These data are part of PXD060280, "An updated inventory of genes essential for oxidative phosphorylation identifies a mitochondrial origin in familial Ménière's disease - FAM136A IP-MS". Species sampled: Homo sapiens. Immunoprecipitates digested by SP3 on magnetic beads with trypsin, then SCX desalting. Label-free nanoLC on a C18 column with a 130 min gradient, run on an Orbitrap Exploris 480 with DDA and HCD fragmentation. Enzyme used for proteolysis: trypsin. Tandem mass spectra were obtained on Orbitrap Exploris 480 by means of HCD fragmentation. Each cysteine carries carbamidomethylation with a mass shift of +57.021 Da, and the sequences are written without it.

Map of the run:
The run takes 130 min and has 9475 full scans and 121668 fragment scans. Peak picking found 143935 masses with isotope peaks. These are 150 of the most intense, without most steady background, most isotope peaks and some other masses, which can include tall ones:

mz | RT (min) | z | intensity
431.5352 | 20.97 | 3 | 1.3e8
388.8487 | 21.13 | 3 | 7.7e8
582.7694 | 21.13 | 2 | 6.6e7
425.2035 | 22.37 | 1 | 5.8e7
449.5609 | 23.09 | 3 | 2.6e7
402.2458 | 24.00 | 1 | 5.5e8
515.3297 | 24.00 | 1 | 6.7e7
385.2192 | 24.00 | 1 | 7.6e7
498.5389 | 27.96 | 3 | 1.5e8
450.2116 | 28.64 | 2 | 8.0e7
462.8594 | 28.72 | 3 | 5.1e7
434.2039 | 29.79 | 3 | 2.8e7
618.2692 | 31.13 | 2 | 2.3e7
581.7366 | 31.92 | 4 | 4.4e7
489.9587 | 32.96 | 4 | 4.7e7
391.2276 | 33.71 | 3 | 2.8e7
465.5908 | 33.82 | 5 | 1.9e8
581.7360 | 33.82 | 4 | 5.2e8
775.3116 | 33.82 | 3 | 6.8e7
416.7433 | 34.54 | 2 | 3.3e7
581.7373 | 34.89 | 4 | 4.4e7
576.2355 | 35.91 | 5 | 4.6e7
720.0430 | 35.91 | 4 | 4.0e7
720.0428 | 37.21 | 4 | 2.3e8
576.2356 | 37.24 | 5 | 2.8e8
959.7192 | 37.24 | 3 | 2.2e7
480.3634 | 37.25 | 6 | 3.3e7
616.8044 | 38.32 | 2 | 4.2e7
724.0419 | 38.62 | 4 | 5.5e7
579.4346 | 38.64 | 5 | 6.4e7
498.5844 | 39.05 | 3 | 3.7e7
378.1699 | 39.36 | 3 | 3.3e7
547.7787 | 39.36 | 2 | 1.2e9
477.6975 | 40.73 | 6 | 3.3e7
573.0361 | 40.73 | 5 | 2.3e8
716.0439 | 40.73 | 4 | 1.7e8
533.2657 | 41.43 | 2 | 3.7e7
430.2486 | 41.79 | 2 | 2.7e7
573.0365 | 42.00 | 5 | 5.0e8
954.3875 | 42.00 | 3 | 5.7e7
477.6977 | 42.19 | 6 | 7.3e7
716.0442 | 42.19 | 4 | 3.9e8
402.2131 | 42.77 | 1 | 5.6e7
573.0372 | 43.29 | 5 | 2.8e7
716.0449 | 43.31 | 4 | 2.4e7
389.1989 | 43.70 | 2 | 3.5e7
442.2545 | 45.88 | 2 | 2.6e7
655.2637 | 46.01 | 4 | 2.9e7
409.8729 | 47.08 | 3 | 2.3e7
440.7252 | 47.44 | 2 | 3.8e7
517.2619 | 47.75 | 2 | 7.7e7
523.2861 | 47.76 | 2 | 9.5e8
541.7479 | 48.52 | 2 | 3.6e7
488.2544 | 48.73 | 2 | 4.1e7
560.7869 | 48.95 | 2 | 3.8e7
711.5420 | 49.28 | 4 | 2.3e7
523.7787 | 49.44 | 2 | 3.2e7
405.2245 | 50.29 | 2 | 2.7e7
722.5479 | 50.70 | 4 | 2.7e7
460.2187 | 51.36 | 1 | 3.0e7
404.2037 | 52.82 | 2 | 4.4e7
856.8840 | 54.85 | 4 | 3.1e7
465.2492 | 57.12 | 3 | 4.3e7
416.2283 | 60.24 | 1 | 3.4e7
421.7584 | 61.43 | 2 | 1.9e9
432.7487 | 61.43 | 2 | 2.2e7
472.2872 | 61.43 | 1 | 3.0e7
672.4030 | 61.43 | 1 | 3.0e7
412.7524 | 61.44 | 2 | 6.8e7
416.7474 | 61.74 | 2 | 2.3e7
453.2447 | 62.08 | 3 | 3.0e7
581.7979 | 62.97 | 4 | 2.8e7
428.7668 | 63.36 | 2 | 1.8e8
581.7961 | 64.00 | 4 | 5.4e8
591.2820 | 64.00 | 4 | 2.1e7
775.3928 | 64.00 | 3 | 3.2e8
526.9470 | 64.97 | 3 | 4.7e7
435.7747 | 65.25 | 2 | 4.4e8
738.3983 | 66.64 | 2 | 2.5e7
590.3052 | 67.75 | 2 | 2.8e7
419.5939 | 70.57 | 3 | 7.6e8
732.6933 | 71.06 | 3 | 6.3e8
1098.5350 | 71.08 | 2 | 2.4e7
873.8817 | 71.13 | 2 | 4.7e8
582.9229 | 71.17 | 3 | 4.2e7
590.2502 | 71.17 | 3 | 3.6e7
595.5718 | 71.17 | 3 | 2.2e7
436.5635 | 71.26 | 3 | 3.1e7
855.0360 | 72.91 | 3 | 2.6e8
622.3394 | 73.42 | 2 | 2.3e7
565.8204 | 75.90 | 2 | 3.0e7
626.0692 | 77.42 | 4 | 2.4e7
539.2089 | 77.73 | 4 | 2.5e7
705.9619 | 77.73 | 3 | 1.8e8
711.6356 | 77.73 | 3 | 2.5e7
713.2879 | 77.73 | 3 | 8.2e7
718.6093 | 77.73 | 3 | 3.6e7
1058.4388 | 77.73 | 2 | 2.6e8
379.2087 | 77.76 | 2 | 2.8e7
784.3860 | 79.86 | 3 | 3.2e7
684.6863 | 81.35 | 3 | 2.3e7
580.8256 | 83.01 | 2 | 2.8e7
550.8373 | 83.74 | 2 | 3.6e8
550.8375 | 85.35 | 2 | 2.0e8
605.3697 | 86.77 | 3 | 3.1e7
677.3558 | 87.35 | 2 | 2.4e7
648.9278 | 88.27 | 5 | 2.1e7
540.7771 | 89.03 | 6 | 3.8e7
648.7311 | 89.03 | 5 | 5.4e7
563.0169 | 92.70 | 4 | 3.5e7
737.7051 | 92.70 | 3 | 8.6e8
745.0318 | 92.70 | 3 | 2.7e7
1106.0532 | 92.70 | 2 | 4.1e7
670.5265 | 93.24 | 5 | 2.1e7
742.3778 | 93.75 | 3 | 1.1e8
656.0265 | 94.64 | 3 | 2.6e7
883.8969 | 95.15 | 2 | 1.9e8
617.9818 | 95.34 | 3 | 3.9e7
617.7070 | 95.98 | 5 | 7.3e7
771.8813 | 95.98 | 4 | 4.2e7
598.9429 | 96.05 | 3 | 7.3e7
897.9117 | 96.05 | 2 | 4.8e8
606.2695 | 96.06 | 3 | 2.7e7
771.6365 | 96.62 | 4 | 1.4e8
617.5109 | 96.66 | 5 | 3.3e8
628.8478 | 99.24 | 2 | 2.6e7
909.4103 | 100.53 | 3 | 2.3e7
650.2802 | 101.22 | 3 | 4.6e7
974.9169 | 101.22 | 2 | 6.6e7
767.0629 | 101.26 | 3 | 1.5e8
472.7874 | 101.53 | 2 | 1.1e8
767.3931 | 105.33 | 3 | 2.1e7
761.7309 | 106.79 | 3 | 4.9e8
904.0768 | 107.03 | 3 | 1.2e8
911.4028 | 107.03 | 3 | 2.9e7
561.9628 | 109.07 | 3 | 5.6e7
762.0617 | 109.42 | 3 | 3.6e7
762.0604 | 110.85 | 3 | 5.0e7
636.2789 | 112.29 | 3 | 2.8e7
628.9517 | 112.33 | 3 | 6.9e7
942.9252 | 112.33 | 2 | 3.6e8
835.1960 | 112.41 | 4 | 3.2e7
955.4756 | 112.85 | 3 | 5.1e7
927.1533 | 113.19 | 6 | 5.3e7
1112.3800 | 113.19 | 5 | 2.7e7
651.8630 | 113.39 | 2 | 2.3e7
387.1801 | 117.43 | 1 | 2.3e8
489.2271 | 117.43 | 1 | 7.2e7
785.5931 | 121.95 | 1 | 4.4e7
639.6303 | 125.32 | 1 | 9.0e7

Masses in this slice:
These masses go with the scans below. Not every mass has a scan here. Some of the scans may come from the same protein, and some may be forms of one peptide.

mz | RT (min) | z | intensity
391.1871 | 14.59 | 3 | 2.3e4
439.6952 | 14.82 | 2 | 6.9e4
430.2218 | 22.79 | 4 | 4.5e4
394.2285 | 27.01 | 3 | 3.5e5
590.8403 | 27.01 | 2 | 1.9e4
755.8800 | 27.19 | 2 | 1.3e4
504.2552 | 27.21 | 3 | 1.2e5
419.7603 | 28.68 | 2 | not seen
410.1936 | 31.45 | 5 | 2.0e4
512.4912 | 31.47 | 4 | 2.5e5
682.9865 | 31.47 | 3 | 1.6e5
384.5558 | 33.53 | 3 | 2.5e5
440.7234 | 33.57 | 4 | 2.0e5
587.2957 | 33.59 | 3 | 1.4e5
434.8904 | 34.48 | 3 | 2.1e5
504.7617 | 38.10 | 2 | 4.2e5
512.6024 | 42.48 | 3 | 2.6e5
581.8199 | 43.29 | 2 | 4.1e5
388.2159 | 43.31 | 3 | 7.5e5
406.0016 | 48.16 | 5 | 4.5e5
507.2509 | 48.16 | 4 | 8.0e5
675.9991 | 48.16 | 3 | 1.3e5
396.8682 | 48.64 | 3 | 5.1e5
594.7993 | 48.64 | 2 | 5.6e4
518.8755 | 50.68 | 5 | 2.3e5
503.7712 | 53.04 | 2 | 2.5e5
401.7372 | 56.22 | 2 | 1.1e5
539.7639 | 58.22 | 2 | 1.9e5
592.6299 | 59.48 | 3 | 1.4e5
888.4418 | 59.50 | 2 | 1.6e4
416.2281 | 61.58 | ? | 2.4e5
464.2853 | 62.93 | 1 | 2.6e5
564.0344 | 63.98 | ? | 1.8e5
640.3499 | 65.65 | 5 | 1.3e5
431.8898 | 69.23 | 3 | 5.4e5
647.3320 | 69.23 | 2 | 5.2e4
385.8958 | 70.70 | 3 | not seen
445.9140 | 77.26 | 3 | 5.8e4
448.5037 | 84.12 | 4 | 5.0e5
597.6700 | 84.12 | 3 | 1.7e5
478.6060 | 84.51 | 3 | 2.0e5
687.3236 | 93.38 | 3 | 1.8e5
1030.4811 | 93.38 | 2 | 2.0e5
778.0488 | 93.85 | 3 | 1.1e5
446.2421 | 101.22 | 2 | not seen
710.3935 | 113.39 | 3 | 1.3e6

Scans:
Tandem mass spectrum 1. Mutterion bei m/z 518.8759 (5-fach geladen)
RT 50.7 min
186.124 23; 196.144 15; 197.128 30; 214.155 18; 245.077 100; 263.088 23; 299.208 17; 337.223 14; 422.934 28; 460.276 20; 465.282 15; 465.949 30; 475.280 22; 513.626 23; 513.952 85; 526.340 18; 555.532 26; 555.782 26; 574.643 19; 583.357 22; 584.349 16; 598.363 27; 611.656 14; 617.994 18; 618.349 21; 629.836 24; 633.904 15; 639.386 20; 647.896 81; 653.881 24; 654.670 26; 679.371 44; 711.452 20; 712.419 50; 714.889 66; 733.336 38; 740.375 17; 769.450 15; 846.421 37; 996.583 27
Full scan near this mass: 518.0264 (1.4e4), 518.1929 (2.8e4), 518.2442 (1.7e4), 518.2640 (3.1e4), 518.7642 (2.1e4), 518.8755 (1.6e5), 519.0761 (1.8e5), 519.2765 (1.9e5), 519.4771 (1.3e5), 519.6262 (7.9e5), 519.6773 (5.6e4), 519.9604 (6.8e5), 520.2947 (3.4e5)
ID: QLLQEQESVKQAHLRNEHFQK
Assignment confidence: 60%
Could also be: none
Annotated peaks: 214.155 -> a(2) | 337.223 -> b(3)-H2O | 465.282 -> b(4)-H2O | 574.643 -> y(14)+++

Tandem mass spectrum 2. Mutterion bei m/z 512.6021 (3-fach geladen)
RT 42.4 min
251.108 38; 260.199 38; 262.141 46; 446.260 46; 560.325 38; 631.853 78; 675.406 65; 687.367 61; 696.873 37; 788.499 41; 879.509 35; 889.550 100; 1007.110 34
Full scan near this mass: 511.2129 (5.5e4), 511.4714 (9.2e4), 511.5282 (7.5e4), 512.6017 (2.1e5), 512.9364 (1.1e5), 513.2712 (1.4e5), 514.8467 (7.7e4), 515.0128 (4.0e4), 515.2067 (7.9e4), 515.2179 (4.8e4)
ID: GSEGSTQTLTKGELK
Assignment confidence: 90%
Could also be: none
Annotated peaks: 260.199 -> y(2) | 446.260 -> y(4) | 631.853 -> y(12)++ | 675.406 -> y(6) | 687.367 -> y(13)-H2O++ | 788.499 -> y(7) | 889.550 -> y(8)

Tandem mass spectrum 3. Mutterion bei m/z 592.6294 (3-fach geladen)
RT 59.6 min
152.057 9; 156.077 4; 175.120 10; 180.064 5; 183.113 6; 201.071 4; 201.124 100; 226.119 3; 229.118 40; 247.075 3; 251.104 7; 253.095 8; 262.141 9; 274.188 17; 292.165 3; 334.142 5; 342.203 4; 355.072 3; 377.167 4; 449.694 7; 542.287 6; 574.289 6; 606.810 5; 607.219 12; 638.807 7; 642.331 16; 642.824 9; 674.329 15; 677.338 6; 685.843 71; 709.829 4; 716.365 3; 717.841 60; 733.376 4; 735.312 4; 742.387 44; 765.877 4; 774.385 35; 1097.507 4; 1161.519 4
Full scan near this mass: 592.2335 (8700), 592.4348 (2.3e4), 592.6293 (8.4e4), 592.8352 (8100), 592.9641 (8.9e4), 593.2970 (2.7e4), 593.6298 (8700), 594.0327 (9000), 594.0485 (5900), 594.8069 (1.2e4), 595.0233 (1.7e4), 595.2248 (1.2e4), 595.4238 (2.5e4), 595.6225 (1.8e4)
ID: DLLSAEQM(ox)RQNAEVR
Assignment confidence: 99%
Could also be: none
Annotated peaks: 175.120 -> y(1) | 201.124 -> a(2) | 229.118 -> b(2) | 274.188 -> y(2) | 342.203 -> b(3) | 542.287 -> y(9)-CH4SO++ | 574.289 -> y(9)++ | 606.810 -> y(10)-CH4SO++ | 638.807 -> y(10)++ | 642.331 -> y(11)-CH4SO++ | 674.329 -> y(11)++ | 685.843 -> y(12)-CH4SO++ | 716.365 -> y(6) | 717.841 -> y(12)++ | 742.387 -> y(13)-CH4SO++ | 765.877 -> y(13)-NH3++ | 774.385 -> y(13)++

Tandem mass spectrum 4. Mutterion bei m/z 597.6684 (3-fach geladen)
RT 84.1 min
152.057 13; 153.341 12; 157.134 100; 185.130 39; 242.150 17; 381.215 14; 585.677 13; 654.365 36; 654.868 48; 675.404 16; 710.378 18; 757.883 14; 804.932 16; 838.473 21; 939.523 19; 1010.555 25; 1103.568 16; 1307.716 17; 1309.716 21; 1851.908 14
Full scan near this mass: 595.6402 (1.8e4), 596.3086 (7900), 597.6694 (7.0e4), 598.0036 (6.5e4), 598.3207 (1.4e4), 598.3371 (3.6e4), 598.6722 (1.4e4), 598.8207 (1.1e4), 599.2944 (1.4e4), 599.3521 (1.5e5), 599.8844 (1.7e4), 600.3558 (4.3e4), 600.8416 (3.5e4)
ID: AIGIEPSLATYHHIIR
Assignment confidence: 90%
Could also be: none
Annotated peaks: 157.134 -> a(2) | 185.130 -> b(2) | 242.150 -> b(3) | 654.365 -> y(11)++ | 654.868 -> y(11)++ M+1 | 675.404 -> y(5) | 710.378 -> y(12)-NH3++ | 838.473 -> y(6) | 939.523 -> y(7) | 1010.555 -> y(8) | 1307.716 -> y(11)

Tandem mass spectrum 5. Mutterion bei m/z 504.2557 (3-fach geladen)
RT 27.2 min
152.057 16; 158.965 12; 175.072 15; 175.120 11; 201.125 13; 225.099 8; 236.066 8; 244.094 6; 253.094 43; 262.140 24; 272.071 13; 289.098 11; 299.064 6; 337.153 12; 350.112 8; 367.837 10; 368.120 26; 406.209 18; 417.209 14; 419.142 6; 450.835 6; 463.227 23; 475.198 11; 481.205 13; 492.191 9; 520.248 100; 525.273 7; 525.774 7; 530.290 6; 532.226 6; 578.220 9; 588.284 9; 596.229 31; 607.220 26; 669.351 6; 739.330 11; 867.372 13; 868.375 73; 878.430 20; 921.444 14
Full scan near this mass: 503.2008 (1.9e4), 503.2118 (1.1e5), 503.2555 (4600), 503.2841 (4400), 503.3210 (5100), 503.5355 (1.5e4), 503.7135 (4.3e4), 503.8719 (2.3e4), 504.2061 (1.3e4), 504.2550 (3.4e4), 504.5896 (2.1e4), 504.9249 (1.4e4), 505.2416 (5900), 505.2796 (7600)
ID: SSSSIKGSSGLGGGSSR
Assignment confidence: 99%
Could also be: none
Annotated peaks: 175.072 -> b(2) | 175.120 -> y(1) | 244.094 -> b(3)-H2O | 406.209 -> y(4) | 463.227 -> y(5) | 520.248 -> y(6) | 525.273 -> y(12)++ | 525.774 -> y(12)++ M+1 | 878.430 -> b(10) | 921.444 -> y(11)

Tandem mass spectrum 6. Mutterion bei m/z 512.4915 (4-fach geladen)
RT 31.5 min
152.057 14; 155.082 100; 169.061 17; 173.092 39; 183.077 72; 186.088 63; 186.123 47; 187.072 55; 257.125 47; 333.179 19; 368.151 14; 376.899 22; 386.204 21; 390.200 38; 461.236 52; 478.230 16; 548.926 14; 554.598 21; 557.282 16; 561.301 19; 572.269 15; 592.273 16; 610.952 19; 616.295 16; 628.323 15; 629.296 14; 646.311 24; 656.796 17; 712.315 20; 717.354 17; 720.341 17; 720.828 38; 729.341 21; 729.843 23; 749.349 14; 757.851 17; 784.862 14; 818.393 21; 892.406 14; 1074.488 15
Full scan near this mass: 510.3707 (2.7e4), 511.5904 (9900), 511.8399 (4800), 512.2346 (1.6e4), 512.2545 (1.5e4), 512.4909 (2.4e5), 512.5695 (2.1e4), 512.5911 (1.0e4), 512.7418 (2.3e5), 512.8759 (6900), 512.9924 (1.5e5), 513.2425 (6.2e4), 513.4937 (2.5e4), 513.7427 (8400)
ID: EAGQFGHDIHHTAGQAGKEG
Assignment confidence: 99%
Could also be: none
Annotated peaks: 173.092 -> a(2) | 183.077 -> b(2)-H2O | 186.088 -> int(GQ) | 186.123 -> int(GK) | 187.072 -> y(2)-H2O | 257.125 -> int(AGQ) | 333.179 -> y(3) | 368.151 -> b(4)-H2O | 386.204 -> int(AGKE) | 390.200 -> y(4) | 461.236 -> y(5) | 478.230 -> y(10)++ | 554.598 -> y(16)+++ | 572.269 -> b(17)+++ | 616.295 -> y(18)+++ | 629.296 -> y(7)-NH3 | 646.311 -> y(7) | 656.796 -> b(12)-H2O++ | 717.354 -> y(8) | 720.341 -> y(14)-H2O++ | 720.828 -> b(14)-H2O++ | 729.341 -> y(14)++ | 729.843 -> b(14)++ | 749.349 -> y(15)-NH3++ | 757.851 -> y(15)++ | 784.862 -> b(15)-H2O++ | 818.393 -> y(9) | 1074.488 -> b(10)-H2O

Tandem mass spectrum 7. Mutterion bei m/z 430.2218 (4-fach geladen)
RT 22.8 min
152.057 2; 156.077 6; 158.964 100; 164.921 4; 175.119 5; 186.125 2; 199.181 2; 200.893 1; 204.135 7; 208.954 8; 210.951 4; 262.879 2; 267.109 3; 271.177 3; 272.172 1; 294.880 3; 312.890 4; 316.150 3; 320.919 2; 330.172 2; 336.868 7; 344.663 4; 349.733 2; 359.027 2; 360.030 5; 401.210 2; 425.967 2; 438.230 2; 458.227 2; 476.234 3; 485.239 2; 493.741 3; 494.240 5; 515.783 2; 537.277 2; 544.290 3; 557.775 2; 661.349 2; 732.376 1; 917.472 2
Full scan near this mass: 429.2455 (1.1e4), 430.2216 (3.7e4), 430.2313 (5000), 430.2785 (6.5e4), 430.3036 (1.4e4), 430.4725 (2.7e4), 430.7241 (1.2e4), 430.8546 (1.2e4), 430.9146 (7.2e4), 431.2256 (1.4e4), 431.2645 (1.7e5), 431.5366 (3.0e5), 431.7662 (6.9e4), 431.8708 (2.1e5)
ID: HEINHGIGQAGKEAEK
Assignment confidence: 99%
Could also be: none
Annotated peaks: 267.109 -> b(2) | 316.150 -> b(5)++ | 330.172 -> y(3)-NH3 | 344.663 -> b(6)++ | 401.210 -> b(7)++ | 425.967 -> precursor-NH3++++ | 458.227 -> y(4)-H2O | 476.234 -> y(4) | 485.239 -> b(9)-NH3++ | 493.741 -> b(9)++ | 494.240 -> b(4) | 515.783 -> y(10)++ | 544.290 -> y(11)++ | 557.775 -> b(11)++ | 661.349 -> y(6) | 732.376 -> y(7) | 917.472 -> y(9)

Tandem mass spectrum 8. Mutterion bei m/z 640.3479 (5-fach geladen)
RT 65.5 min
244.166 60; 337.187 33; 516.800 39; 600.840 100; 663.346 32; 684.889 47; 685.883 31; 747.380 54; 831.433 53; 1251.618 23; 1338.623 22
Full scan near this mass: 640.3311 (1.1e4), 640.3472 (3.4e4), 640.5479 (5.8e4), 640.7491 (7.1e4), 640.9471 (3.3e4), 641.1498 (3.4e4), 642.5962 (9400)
ID: KEAAKPAPAPAPAPAPAPAPAPEAPKEPAFDPK
Assignment confidence: 60%
Could also be: none
Annotated peaks: 244.166 -> y(2) | 337.187 -> int(PAPA) | 516.800 -> b(11)++ | 600.840 -> b(13)++ | 663.346 -> y(12)++ | 684.889 -> b(15)++ | 747.380 -> y(14)++ | 831.433 -> y(16)++

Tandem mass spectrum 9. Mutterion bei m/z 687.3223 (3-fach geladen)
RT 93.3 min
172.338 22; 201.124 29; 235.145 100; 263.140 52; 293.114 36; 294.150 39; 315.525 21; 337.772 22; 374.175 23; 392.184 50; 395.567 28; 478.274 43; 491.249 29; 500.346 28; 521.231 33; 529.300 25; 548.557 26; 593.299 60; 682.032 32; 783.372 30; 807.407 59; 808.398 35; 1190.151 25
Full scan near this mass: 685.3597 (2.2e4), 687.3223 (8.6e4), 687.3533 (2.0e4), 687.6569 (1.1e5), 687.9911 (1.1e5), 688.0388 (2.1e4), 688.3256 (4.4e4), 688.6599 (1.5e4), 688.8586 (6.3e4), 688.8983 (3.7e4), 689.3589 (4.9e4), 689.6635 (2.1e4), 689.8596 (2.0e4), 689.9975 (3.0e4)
ID: YVEVYEINNEDVDALM(ox)K
Assignment confidence: 90%
Could also be: none
Annotated peaks: 235.145 -> a(2) | 263.140 -> b(2) | 293.114 -> int(YE) | 294.150 -> y(2) | 374.175 -> b(3)-H2O | 392.184 -> b(3) | 478.274 -> y(4) | 491.249 -> b(4) | 529.300 -> y(5)-CH4SO | 593.299 -> y(5) | 783.372 -> b(6) | 807.407 -> y(7)

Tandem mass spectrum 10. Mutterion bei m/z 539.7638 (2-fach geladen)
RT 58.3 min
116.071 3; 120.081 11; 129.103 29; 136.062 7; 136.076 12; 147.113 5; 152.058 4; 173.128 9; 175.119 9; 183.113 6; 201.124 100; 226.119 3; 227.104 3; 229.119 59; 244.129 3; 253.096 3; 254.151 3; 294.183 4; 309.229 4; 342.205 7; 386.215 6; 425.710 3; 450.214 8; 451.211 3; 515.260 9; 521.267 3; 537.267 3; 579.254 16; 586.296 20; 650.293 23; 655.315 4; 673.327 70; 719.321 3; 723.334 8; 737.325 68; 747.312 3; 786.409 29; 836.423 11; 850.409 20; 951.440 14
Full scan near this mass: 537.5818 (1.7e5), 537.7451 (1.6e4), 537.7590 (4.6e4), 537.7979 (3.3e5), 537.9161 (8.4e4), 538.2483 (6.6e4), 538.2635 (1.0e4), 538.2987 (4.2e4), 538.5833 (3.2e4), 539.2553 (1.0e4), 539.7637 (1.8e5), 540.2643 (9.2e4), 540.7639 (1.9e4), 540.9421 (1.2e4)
Compared with scan 3, this peptide measures about 697.35 Da lighter. The peaks in common include scan 3's b(2), b(3) and y(1). Moved by the same mass, divided by the ion's charge: scan 3's y(13)++ to 425.710 (y(7)++ here).
ID: DLLSAEQM(ox)R
Assignment confidence: 99%
Could also be: none
Annotated peaks: 175.119 -> y(1) | 201.124 -> a(2) | 229.119 -> b(2) | 342.205 -> b(3) | 386.215 -> y(3)-CH4SO | 425.710 -> y(7)++ | 450.214 -> y(3) | 515.260 -> y(4)-CH4SO | 579.254 -> y(4) | 586.296 -> y(5)-CH4SO | 650.293 -> y(5) | 673.327 -> y(6)-CH4SO | 719.321 -> y(6)-H2O | 737.325 -> y(6) | 786.409 -> y(7)-CH4SO | 850.409 -> y(7)

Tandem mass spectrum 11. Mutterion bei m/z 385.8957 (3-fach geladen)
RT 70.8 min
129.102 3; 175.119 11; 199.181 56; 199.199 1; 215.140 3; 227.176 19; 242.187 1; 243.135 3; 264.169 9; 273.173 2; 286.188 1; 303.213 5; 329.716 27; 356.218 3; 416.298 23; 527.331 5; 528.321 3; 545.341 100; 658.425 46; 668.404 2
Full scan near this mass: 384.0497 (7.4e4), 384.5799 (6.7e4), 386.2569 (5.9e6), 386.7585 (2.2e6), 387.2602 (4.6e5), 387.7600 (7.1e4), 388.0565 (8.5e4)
ID: EPSIALEKLR
Assignment confidence: 85%
Could also be: none
Annotated peaks: 175.119 -> y(1) | 215.140 -> int(LE-CO) | 242.187 -> int(KL) | 243.135 -> int(LE) | 264.169 -> y(4)-H2O++ | 273.173 -> y(4)++ | 329.716 -> y(5)++ | 416.298 -> y(3) | 527.331 -> y(4)-H2O | 545.341 -> y(4) | 658.425 -> y(5)

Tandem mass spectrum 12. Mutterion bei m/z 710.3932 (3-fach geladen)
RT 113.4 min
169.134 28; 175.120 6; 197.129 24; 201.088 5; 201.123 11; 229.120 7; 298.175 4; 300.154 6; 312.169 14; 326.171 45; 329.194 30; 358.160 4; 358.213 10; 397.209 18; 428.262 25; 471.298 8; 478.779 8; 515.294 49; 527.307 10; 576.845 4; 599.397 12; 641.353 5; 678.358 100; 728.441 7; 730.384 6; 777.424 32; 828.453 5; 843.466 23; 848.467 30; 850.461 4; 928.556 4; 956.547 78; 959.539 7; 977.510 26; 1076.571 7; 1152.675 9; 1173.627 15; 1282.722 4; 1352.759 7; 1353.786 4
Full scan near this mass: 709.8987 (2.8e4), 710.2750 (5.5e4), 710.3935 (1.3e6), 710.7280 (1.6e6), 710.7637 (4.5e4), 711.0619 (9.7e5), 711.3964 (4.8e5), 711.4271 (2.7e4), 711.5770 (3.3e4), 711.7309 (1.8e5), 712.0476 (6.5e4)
ID: DLEKPFLLPVEAVYSVPGR
Assignment confidence: 99%
Could also be: none
Annotated peaks: 169.134 -> int(PV-CO) | 175.120 -> y(1) | 197.129 -> int(PV) | 201.088 -> int(EA) | 201.123 -> a(2) | 229.120 -> b(2) | 300.154 -> int(VEA) | 312.169 -> y(3)-NH3 | 326.171 -> int(PVE) | 329.194 -> y(3) | 358.160 -> b(3) | 358.213 -> int(PFL) | 397.209 -> int(PVEA) | 428.262 -> y(4) | 471.298 -> int(PFLL) | 478.779 -> b(8)++ | 515.294 -> y(5) | 527.307 -> b(9)++ | 576.845 -> b(10)++ | 641.353 -> b(11)++ | 678.358 -> y(6) | 730.384 -> b(6) | 777.424 -> y(7) | 843.466 -> b(7) | 848.467 -> y(8) | 928.556 -> a(8) | 956.547 -> b(8) | 977.510 -> y(9) | 1076.571 -> y(10) | 1152.675 -> b(10) | 1173.627 -> y(11) | 1352.759 -> b(12)

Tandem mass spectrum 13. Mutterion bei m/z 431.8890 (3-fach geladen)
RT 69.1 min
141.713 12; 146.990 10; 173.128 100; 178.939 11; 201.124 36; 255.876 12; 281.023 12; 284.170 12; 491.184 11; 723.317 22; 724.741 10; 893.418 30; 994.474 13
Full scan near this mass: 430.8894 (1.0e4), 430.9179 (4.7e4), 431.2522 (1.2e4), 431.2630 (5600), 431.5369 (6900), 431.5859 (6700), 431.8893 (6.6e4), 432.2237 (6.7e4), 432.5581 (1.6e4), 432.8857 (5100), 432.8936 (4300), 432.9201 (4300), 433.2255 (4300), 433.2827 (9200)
ID: TVVTGIEM(diox)FHK
Assignment confidence: 85%
Could also be: none
Annotated peaks: 173.128 -> a(2) | 201.124 -> b(2) | 284.170 -> y(2) | 723.317 -> y(5) | 893.418 -> y(7) | 994.474 -> y(8)

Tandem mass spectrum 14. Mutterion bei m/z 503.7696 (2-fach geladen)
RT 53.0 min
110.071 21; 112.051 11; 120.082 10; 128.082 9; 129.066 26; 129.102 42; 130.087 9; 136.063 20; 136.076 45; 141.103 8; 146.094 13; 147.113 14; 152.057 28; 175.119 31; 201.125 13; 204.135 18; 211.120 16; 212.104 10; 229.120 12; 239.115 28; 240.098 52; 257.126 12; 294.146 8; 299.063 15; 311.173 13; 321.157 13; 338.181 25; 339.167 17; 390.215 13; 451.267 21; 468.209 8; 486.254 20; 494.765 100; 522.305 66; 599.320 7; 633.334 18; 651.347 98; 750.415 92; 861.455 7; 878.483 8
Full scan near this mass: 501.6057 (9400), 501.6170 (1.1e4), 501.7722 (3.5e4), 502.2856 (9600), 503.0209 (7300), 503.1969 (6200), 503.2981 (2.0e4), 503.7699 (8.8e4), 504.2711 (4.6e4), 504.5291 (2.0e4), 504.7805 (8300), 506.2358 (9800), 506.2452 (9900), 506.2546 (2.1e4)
ID: QQVEALYR
Assignment confidence: 99%
Could also be: none
Annotated peaks: 136.076 -> immonium Y | 175.119 -> y(1) | 201.125 -> int(VE-CO) | 229.120 -> int(VE) | 239.115 -> b(2)-H2O | 240.098 -> b(2)-NH3 | 257.126 -> b(2) | 321.157 -> y(2)-NH3 | 338.181 -> y(2) | 339.167 -> b(3)-NH3 | 451.267 -> y(3) | 468.209 -> b(4)-NH3 | 494.765 -> precursor-H2O++ | 522.305 -> y(4) | 633.334 -> y(5)-H2O | 651.347 -> y(5) | 750.415 -> y(6) | 861.455 -> y(7)-NH3 | 878.483 -> y(7)

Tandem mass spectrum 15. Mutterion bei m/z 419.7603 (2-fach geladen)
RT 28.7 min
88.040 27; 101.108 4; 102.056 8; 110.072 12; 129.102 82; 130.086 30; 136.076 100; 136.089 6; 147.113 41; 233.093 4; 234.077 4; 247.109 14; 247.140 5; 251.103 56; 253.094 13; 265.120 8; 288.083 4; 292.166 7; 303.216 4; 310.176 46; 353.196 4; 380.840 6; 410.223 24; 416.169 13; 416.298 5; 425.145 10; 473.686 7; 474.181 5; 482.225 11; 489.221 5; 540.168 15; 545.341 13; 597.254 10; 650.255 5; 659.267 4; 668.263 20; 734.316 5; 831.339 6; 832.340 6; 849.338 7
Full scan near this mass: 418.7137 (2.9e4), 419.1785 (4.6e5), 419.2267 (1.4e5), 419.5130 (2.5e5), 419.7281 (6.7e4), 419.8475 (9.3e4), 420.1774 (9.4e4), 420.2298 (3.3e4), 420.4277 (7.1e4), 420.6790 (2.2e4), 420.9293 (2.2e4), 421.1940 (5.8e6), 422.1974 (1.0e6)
ID: none found

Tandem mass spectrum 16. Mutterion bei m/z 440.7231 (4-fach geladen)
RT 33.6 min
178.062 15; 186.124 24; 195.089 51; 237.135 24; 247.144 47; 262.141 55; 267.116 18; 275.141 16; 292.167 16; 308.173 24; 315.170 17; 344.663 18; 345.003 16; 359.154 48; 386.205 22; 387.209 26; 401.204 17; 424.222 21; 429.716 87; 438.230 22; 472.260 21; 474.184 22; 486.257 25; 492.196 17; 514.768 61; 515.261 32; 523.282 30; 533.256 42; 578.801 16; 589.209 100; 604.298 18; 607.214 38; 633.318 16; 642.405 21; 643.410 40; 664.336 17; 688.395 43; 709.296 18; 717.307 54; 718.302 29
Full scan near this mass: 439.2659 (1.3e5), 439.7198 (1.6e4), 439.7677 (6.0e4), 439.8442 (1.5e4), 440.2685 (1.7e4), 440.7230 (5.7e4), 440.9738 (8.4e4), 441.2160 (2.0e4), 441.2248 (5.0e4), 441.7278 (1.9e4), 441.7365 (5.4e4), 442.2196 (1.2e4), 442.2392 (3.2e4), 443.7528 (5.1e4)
ID: VAHEINHGIGQAGKEAE
Assignment confidence: 99%
Could also be: none
Annotated peaks: 308.173 -> b(3) | 315.170 -> int(GKE) | 386.205 -> b(11)+++ | 401.204 -> b(7)++ | 429.716 -> b(8)++ | 486.257 -> b(9)++ | 514.768 -> b(10)++ | 533.256 -> y(5) | 578.801 -> b(11)++ | 604.298 -> y(6) | 664.336 -> b(6)

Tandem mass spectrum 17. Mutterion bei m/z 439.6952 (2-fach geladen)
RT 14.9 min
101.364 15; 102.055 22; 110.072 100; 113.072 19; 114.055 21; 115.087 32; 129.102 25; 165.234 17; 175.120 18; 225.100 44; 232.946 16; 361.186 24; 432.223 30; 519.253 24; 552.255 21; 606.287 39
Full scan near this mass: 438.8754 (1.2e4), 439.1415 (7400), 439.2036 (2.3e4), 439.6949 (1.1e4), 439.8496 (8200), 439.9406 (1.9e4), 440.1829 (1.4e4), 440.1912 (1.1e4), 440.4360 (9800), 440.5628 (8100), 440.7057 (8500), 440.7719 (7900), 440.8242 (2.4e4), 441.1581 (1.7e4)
ID: TEESADAR
Assignment confidence: 98%
Could also be: none
Annotated peaks: 102.055 -> immonium E | 175.120 -> y(1) | 361.186 -> y(3) | 432.223 -> y(4) | 519.253 -> y(5)

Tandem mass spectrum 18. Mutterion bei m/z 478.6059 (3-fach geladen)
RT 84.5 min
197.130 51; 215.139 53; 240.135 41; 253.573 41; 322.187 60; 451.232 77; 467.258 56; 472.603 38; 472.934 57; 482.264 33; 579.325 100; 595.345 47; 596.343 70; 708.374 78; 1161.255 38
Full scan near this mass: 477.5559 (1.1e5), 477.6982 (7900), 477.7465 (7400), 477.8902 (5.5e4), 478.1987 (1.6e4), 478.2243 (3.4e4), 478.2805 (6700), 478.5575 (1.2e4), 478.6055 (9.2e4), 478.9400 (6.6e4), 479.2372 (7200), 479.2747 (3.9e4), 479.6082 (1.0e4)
ID: ELKELLEKEFR
Assignment confidence: 99%
Could also be: none
Annotated peaks: 215.139 -> a(2) | 322.187 -> y(2) | 451.232 -> y(3) | 472.603 -> precursor-H2O+++ | 472.934 -> precursor-NH3+++ | 482.264 -> b(4)-H2O | 579.325 -> y(4) | 595.345 -> b(5)-H2O | 596.343 -> y(9)++ | 708.374 -> y(5)

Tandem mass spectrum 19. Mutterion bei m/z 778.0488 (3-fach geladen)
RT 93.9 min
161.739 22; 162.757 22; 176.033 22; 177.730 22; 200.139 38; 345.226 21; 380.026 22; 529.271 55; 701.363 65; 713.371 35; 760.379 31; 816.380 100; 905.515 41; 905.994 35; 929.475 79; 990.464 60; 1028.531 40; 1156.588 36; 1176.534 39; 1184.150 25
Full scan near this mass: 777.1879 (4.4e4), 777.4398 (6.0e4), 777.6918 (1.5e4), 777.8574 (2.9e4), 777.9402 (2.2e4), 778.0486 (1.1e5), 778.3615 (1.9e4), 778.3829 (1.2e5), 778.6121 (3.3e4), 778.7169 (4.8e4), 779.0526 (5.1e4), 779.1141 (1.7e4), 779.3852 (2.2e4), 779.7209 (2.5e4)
ID: RSDLGPSYGGWQVLDATPQER
Assignment confidence: 90%
Could also be: none
Annotated peaks: 529.271 -> b(5) | 701.363 -> y(6) | 713.371 -> b(7) | 816.380 -> y(7) | 929.475 -> y(8) | 990.464 -> b(10) | 1028.531 -> y(9) | 1156.588 -> y(10) | 1176.534 -> b(11)

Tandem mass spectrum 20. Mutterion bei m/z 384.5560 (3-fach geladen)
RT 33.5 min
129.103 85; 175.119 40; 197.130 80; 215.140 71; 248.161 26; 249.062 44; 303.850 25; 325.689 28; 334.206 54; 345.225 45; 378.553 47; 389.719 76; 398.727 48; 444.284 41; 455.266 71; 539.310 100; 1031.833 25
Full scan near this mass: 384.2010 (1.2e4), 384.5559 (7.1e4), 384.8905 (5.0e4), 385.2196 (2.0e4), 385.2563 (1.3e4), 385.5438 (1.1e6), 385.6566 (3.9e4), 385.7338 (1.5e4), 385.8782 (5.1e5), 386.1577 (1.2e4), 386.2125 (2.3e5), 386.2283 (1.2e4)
ID: ELIEKGHGIR
Assignment confidence: 99%
Could also be: none
Annotated peaks: 175.119 -> y(1) | 215.140 -> a(2) | 303.850 -> y(8)+++ | 325.689 -> y(6)-NH3++ | 334.206 -> y(6)++ | 345.225 -> y(3) | 378.553 -> precursor-H2O+++ | 389.719 -> y(7)-H2O++ | 398.727 -> y(7)++ | 455.266 -> y(8)++ | 539.310 -> y(5)

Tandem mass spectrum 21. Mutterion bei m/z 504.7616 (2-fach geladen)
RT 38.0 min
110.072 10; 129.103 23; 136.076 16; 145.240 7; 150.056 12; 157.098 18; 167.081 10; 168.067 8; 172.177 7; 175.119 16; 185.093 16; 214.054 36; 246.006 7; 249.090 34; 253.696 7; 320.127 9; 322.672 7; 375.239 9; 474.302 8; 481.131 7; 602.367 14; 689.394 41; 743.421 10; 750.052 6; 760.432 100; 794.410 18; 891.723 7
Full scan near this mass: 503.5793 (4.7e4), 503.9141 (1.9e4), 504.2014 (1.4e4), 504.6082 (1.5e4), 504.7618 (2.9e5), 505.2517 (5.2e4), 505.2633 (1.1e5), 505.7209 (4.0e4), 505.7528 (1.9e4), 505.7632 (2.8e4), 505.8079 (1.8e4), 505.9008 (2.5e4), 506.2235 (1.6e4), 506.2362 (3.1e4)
ID: TM(ox)ASQVSIR
Assignment confidence: 99%
Could also be: none
Annotated peaks: 175.119 -> y(1) | 185.093 -> b(2)-CH4SO | 249.090 -> b(2) | 320.127 -> b(3) | 375.239 -> y(3) | 474.302 -> y(4) | 602.367 -> y(5) | 689.394 -> y(6) | 760.432 -> y(7)

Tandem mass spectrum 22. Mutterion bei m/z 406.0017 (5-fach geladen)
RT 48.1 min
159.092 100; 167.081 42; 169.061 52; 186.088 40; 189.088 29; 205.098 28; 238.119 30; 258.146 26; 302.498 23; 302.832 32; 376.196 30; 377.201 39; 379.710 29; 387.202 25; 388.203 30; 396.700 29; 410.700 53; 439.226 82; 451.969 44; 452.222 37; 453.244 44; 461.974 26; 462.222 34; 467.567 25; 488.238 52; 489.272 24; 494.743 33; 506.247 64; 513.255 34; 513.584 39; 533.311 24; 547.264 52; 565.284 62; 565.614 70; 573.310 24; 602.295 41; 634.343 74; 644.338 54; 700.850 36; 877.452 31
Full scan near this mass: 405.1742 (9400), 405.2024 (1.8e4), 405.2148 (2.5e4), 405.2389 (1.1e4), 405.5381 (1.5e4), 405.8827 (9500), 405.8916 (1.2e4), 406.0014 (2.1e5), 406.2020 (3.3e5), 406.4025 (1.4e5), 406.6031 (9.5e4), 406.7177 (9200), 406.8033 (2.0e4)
ID: FGQGVHHGLSEGWKETEK
Assignment confidence: 99%
Could also be: none
Annotated peaks: 159.092 -> immonium W | 186.088 -> int(GQ) | 205.098 -> b(2) | 258.146 -> y(2)-H2O | 377.201 -> y(3) | 410.700 -> b(8)++ | 439.226 -> y(7)++ | 467.567 -> y(12)+++ | 488.238 -> y(4)-H2O | 494.743 -> y(8)-H2O++ | 506.247 -> y(4) | 513.255 -> y(13)+++ | 547.264 -> y(9)++ | 565.284 -> y(15)+++ | 565.614 -> y(15)+++ M+1 | 634.343 -> y(5) | 700.850 -> y(12)++ | 877.452 -> y(7)

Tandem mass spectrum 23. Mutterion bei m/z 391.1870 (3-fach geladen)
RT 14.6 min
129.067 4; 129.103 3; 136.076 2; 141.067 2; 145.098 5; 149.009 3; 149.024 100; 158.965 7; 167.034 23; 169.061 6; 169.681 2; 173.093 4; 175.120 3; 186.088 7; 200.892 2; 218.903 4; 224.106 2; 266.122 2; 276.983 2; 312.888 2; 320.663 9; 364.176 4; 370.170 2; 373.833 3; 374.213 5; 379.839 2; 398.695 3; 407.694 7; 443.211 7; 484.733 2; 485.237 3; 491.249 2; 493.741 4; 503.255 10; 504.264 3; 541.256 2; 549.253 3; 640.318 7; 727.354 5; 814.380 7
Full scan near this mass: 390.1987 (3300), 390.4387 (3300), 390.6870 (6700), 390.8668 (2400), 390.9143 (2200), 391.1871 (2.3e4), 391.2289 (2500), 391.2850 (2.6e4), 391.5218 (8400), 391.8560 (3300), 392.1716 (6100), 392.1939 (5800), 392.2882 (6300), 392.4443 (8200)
ID: GQTASSHEQAR
Assignment confidence: 99%
Could also be: none
Annotated peaks: 169.061 -> b(2)-NH3 | 175.120 -> y(1) | 186.088 -> b(2) | 320.663 -> y(5)++ | 364.176 -> y(6)++ | 374.213 -> y(3) | 398.695 -> y(7)-H2O++ | 407.694 -> y(7)++ | 443.211 -> y(8)++ | 484.733 -> y(9)-H2O++ | 485.237 -> y(9)-H2O++ M+1 | 493.741 -> y(9)++ | 503.255 -> y(4) | 549.253 -> y(10)-NH3++ | 640.318 -> y(5) | 727.354 -> y(6) | 814.380 -> y(7)

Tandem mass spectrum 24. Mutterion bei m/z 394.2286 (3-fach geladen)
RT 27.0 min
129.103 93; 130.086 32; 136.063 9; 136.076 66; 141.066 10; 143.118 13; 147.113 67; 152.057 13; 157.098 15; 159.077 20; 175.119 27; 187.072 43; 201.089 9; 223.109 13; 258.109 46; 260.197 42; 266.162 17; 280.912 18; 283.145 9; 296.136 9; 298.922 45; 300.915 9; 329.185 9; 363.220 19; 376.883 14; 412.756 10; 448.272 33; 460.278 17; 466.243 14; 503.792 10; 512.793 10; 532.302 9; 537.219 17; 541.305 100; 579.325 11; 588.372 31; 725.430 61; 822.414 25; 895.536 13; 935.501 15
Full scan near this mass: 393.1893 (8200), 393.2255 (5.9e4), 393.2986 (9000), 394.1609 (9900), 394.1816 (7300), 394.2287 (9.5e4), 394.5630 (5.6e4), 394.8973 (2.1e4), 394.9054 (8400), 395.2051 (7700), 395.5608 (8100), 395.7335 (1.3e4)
ID: VGEAVHKAELK
Assignment confidence: 99%
Could also be: none
Annotated peaks: 129.103 -> a(2) | 130.086 -> y(1)-NH3 | 147.113 -> y(1) | 157.098 -> b(2) | 159.077 -> int(GE-CO) | 187.072 -> int(GE) | 201.089 -> int(EA) | 258.109 -> int(GEA) | 260.197 -> y(2) | 266.162 -> int(HK) | 329.185 -> int(KAE) | 363.220 -> y(6)++ | 412.756 -> y(7)++ | 448.272 -> y(8)++ | 460.278 -> y(4) | 466.243 -> int(HKAE) | 503.792 -> y(9)-H2O++ | 512.793 -> y(9)++ | 532.302 -> y(10)-H2O++ | 541.305 -> y(10)++ | 588.372 -> y(5) | 725.430 -> y(6) | 895.536 -> y(8)

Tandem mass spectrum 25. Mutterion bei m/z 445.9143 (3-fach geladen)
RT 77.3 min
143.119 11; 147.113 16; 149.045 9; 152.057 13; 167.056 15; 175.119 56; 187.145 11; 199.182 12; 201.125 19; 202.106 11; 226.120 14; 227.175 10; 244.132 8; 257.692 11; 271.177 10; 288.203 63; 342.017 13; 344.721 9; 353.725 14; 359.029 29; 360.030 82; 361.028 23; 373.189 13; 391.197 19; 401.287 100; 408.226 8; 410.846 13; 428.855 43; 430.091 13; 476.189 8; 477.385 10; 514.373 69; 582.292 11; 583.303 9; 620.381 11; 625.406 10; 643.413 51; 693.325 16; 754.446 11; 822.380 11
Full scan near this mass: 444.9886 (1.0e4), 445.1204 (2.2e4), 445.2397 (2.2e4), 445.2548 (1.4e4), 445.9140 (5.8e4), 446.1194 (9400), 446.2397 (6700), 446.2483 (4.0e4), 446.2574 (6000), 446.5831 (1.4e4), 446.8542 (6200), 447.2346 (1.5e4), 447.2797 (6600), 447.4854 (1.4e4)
ID: DKFSSQELILR
Assignment confidence: 99%
Could also be: none
Annotated peaks: 175.119 -> y(1) | 199.182 -> int(LI-CO) | 226.120 -> b(2)-H2O | 227.175 -> int(LI) | 244.132 -> b(2) | 257.692 -> y(4)++ | 271.177 -> y(2)-NH3 | 288.203 -> y(2) | 373.189 -> b(3)-H2O | 391.197 -> b(3) | 401.287 -> y(3) | 514.373 -> y(4) | 625.406 -> y(5)-H2O | 643.413 -> y(5) | 693.325 -> b(6) | 754.446 -> y(6)-NH3

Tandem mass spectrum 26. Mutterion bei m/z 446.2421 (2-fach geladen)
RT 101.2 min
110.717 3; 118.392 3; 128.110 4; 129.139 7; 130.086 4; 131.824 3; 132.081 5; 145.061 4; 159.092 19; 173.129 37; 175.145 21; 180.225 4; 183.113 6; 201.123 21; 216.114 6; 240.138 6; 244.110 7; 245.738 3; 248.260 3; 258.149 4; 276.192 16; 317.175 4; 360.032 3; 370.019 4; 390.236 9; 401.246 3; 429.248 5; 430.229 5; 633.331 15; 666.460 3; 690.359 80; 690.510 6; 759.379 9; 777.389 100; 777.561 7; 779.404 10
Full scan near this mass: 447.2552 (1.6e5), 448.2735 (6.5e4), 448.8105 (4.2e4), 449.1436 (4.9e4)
ID: no peptide assigned

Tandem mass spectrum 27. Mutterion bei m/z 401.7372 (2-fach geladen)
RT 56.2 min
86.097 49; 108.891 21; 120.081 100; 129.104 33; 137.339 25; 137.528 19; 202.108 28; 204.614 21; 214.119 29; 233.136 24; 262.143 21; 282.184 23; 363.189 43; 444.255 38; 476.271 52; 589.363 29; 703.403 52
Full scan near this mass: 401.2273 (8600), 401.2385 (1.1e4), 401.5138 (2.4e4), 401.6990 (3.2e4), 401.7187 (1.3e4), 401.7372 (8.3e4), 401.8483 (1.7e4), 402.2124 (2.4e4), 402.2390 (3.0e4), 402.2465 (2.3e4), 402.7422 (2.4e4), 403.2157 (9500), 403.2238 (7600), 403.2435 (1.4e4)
ID: VNILTDK
Assignment confidence: 99%
Could also be: none
Annotated peaks: 86.097 -> immonium L/I | 129.104 -> y(1)-H2O | 214.119 -> b(2) | 262.143 -> y(2) | 363.189 -> y(3) | 476.271 -> y(4) | 589.363 -> y(5) | 703.403 -> y(6)

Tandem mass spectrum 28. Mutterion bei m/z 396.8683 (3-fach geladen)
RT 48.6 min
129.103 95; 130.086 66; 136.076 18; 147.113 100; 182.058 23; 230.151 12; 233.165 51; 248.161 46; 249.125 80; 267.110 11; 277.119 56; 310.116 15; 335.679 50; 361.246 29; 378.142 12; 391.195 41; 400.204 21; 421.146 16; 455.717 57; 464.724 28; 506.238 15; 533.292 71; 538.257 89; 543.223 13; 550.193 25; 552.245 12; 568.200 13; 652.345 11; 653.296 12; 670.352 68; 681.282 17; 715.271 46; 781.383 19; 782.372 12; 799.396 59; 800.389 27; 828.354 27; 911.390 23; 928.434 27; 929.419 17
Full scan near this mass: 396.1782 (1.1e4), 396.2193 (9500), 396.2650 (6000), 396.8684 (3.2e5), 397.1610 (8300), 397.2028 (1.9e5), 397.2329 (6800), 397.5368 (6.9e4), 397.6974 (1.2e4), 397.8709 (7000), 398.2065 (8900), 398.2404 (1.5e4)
ID: IFEEHGDLTK
Assignment confidence: 99%
Could also be: none
Annotated peaks: 129.103 -> y(1)-H2O | 130.086 -> y(1)-NH3 | 147.113 -> y(1) | 230.151 -> y(2)-H2O | 233.165 -> a(2) | 248.161 -> y(2) | 249.125 -> int(FE-CO) | 267.110 -> int(EH) | 277.119 -> int(FE) | 310.116 -> int(HGD) | 335.679 -> y(6)++ | 361.246 -> y(3) | 391.195 -> precursor-NH3+++ | 400.204 -> y(7)++ | 455.717 -> y(8)-H2O++ | 464.724 -> y(8)++ | 533.292 -> y(5) | 538.257 -> y(9)++ | 543.223 -> int(FEEH) | 652.345 -> y(6)-H2O | 670.352 -> y(6) | 781.383 -> y(7)-H2O | 782.372 -> y(7)-NH3 | 799.396 -> y(7) | 828.354 -> b(7) | 928.434 -> y(8)

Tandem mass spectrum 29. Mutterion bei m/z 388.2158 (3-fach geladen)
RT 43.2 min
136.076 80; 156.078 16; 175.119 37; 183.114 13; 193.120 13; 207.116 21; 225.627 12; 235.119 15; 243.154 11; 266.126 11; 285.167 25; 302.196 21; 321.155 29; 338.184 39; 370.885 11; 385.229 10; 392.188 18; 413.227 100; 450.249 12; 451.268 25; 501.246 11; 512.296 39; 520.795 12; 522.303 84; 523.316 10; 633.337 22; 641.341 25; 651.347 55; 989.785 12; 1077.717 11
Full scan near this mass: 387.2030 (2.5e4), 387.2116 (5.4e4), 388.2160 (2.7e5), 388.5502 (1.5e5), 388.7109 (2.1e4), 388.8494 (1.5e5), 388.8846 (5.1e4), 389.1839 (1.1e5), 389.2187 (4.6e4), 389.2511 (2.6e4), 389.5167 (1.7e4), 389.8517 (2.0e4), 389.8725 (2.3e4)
Against scan 14, the neutral mass is about 156.10 Da heavier. The peaks in common include that scan's y(1), y(2), y(3), y(4) and y(5). Moved by the same mass: that scan's b(2) to 413.227 (b(3) here).
ID: RQQVEALYR
Assignment confidence: 99%
Could also be: none
Annotated peaks: 136.076 -> immonium Y | 175.119 -> y(1) | 207.116 -> b(3)++ | 285.167 -> b(2) | 321.155 -> y(2)-NH3 | 338.184 -> y(2) | 385.229 -> a(3) | 413.227 -> b(3) | 451.268 -> y(3) | 512.296 -> b(4) | 522.303 -> y(4) | 633.337 -> y(5)-H2O | 641.341 -> b(5) | 651.347 -> y(5)

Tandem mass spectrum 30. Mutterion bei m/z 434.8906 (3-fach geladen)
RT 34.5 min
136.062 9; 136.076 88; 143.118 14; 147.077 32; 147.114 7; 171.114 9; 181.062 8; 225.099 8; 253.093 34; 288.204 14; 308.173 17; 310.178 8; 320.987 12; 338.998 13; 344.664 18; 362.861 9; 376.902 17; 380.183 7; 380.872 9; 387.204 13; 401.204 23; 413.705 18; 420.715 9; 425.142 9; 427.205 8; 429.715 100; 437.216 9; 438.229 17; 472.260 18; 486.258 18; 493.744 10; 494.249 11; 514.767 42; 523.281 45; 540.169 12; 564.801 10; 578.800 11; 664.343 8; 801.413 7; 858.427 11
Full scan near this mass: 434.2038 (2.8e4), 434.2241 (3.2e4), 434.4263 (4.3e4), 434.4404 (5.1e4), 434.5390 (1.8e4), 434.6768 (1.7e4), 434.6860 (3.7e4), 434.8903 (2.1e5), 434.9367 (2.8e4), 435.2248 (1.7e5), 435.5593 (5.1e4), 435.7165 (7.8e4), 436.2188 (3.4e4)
Compared with scan 16, the neutral mass is about 457.21 Da lighter. The peaks in common include that scan's b(3), b(6), b(7)++, b(8)++, b(9)++, b(10)++ and b(11)++.
ID: VAHEINHGIGQAG
Assignment confidence: 99%
Could also be: none
Annotated peaks: 143.118 -> a(2) | 147.077 -> y(2) | 171.114 -> b(2) | 308.173 -> b(3) | 401.204 -> b(7)++ | 420.715 -> b(8)-H2O++ | 429.715 -> b(8)++ | 437.216 -> b(4) | 486.258 -> b(9)++ | 514.767 -> b(10)++ | 578.800 -> b(11)++ | 664.343 -> b(6) | 858.427 -> b(8)

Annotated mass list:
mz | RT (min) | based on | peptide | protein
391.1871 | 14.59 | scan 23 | GQTASSHEQAR | FLG
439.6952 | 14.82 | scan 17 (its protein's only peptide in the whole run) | TEESADAR | LAMB1 (rests on one peptide)
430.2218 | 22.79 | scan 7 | HEINHGIGQAGKEAEK | SBSN
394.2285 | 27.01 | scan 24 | VGEAVHKAELK | SERPINA12
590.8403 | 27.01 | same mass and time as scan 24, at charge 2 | VGEAVHKAELK | SERPINA12
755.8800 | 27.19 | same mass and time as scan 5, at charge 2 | SSSSIKGSSGLGGGSSR | KRT17 (or a close relative)
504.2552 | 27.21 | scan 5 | SSSSIKGSSGLGGGSSR | KRT17 (or a close relative)
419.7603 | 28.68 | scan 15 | no label | -
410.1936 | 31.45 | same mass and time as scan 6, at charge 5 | EAGQFGHDIHHTAGQAGKEG | SBSN
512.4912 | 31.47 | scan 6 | EAGQFGHDIHHTAGQAGKEG | SBSN
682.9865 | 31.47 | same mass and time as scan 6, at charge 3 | EAGQFGHDIHHTAGQAGKEG | SBSN
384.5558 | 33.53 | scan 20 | ELIEKGHGIR | DSP
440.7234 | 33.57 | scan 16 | VAHEINHGIGQAGKEAE | SBSN
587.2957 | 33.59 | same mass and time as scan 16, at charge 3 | VAHEINHGIGQAGKEAE | SBSN
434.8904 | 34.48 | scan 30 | VAHEINHGIGQAG | SBSN
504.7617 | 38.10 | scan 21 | TM(ox)ASQVSIR | MRPL45
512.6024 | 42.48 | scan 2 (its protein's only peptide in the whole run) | GSEGSTQTLTKGELK | S100P (rests on one peptide)
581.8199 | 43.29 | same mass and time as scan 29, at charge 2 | RQQVEALYR | MRPS2
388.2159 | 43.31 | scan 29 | RQQVEALYR | MRPS2
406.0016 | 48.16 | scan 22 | FGQGVHHGLSEGWKETEK | SBSN
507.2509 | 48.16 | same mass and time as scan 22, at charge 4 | FGQGVHHGLSEGWKETEK | SBSN
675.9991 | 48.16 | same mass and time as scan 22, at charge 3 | FGQGVHHGLSEGWKETEK | SBSN
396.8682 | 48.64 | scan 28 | IFEEHGDLTK | SERPINA12
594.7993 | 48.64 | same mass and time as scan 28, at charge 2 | IFEEHGDLTK | SERPINA12
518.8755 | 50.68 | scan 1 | QLLQEQESVKQAHLRNEHFQK (uncertain) | DSP, if the peptide is right
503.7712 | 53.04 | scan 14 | QQVEALYR | MRPS2
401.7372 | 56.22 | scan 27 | VNILTDK | SPTA1
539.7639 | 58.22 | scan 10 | DLLSAEQM(ox)R | KRT77 (or a close relative)
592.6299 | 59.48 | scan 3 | DLLSAEQM(ox)RQNAEVR | KRT77 (or a close relative)
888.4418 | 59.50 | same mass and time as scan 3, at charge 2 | DLLSAEQM(ox)RQNAEVR | KRT77 (or a close relative)
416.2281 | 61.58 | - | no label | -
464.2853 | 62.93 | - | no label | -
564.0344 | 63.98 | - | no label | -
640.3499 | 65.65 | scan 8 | KEAAKPAPAPAPAPAPAPAPAPEAPKEPAFDPK (uncertain) | MYL4, if the peptide is right
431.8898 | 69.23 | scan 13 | TVVTGIEM(diox)FHK | TUFM
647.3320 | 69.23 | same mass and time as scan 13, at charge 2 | TVVTGIEM(diox)FHK | TUFM
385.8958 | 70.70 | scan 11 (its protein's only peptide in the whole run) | EPSIALEKLR | TBC1D13 (rests on one peptide)
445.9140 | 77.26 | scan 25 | DKFSSQELILR | TGM3
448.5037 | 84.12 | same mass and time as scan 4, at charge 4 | AIGIEPSLATYHHIIR | PTCD3
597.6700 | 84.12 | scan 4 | AIGIEPSLATYHHIIR | PTCD3
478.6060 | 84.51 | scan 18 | ELKELLEKEFR | FLG
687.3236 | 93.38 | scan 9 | YVEVYEINNEDVDALM(ox)K | GRSF1
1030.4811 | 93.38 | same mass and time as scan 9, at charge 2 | YVEVYEINNEDVDALM(ox)K | GRSF1
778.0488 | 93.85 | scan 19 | RSDLGPSYGGWQVLDATPQER | TGM3
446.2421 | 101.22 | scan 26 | no label | -
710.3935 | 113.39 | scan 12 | DLEKPFLLPVEAVYSVPGR | TUFM

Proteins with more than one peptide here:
- Scans 3 and 10: 2 peptides of Keratin, type II cytoskeletal 1b (KRT77, Q7Z794). These scans cover residues 227-241 of its 578 residues.
- Scans 6, 7, 16, 22 and 30: 5 peptides of Suprabasin (SBSN, Q6UWP8). These scans cover residues 97-114, 260-277 and 418-437 of its 590 residues.
- Scans 12 and 13: 2 peptides of Elongation factor Tu, mitochondrial (TUFM, P49411). These scans cover residues 256-274 and 304-314 of its 455 residues.
- Scans 14 and 29: 2 peptides of Small ribosomal subunit protein uS2m (MRPS2, Q9Y399). These scans cover residues 264-272 of its 296 residues.
- Scans 18 and 23: 2 peptides of Filaggrin (FLG, P20930). These scans cover residues 32-42 and 367-377 of its 4061 residues.
- Scans 19 and 25: 2 peptides of Protein-glutamine gamma-glutamyltransferase E (TGM3, Q08188). These scans cover residues 23-33 and 340-360 of its 693 residues.
- Scans 24 and 28: 2 peptides of Serpin A12 (SERPINA12, Q8IW75). These scans cover residues 331-340 and 349-359 of its 414 residues.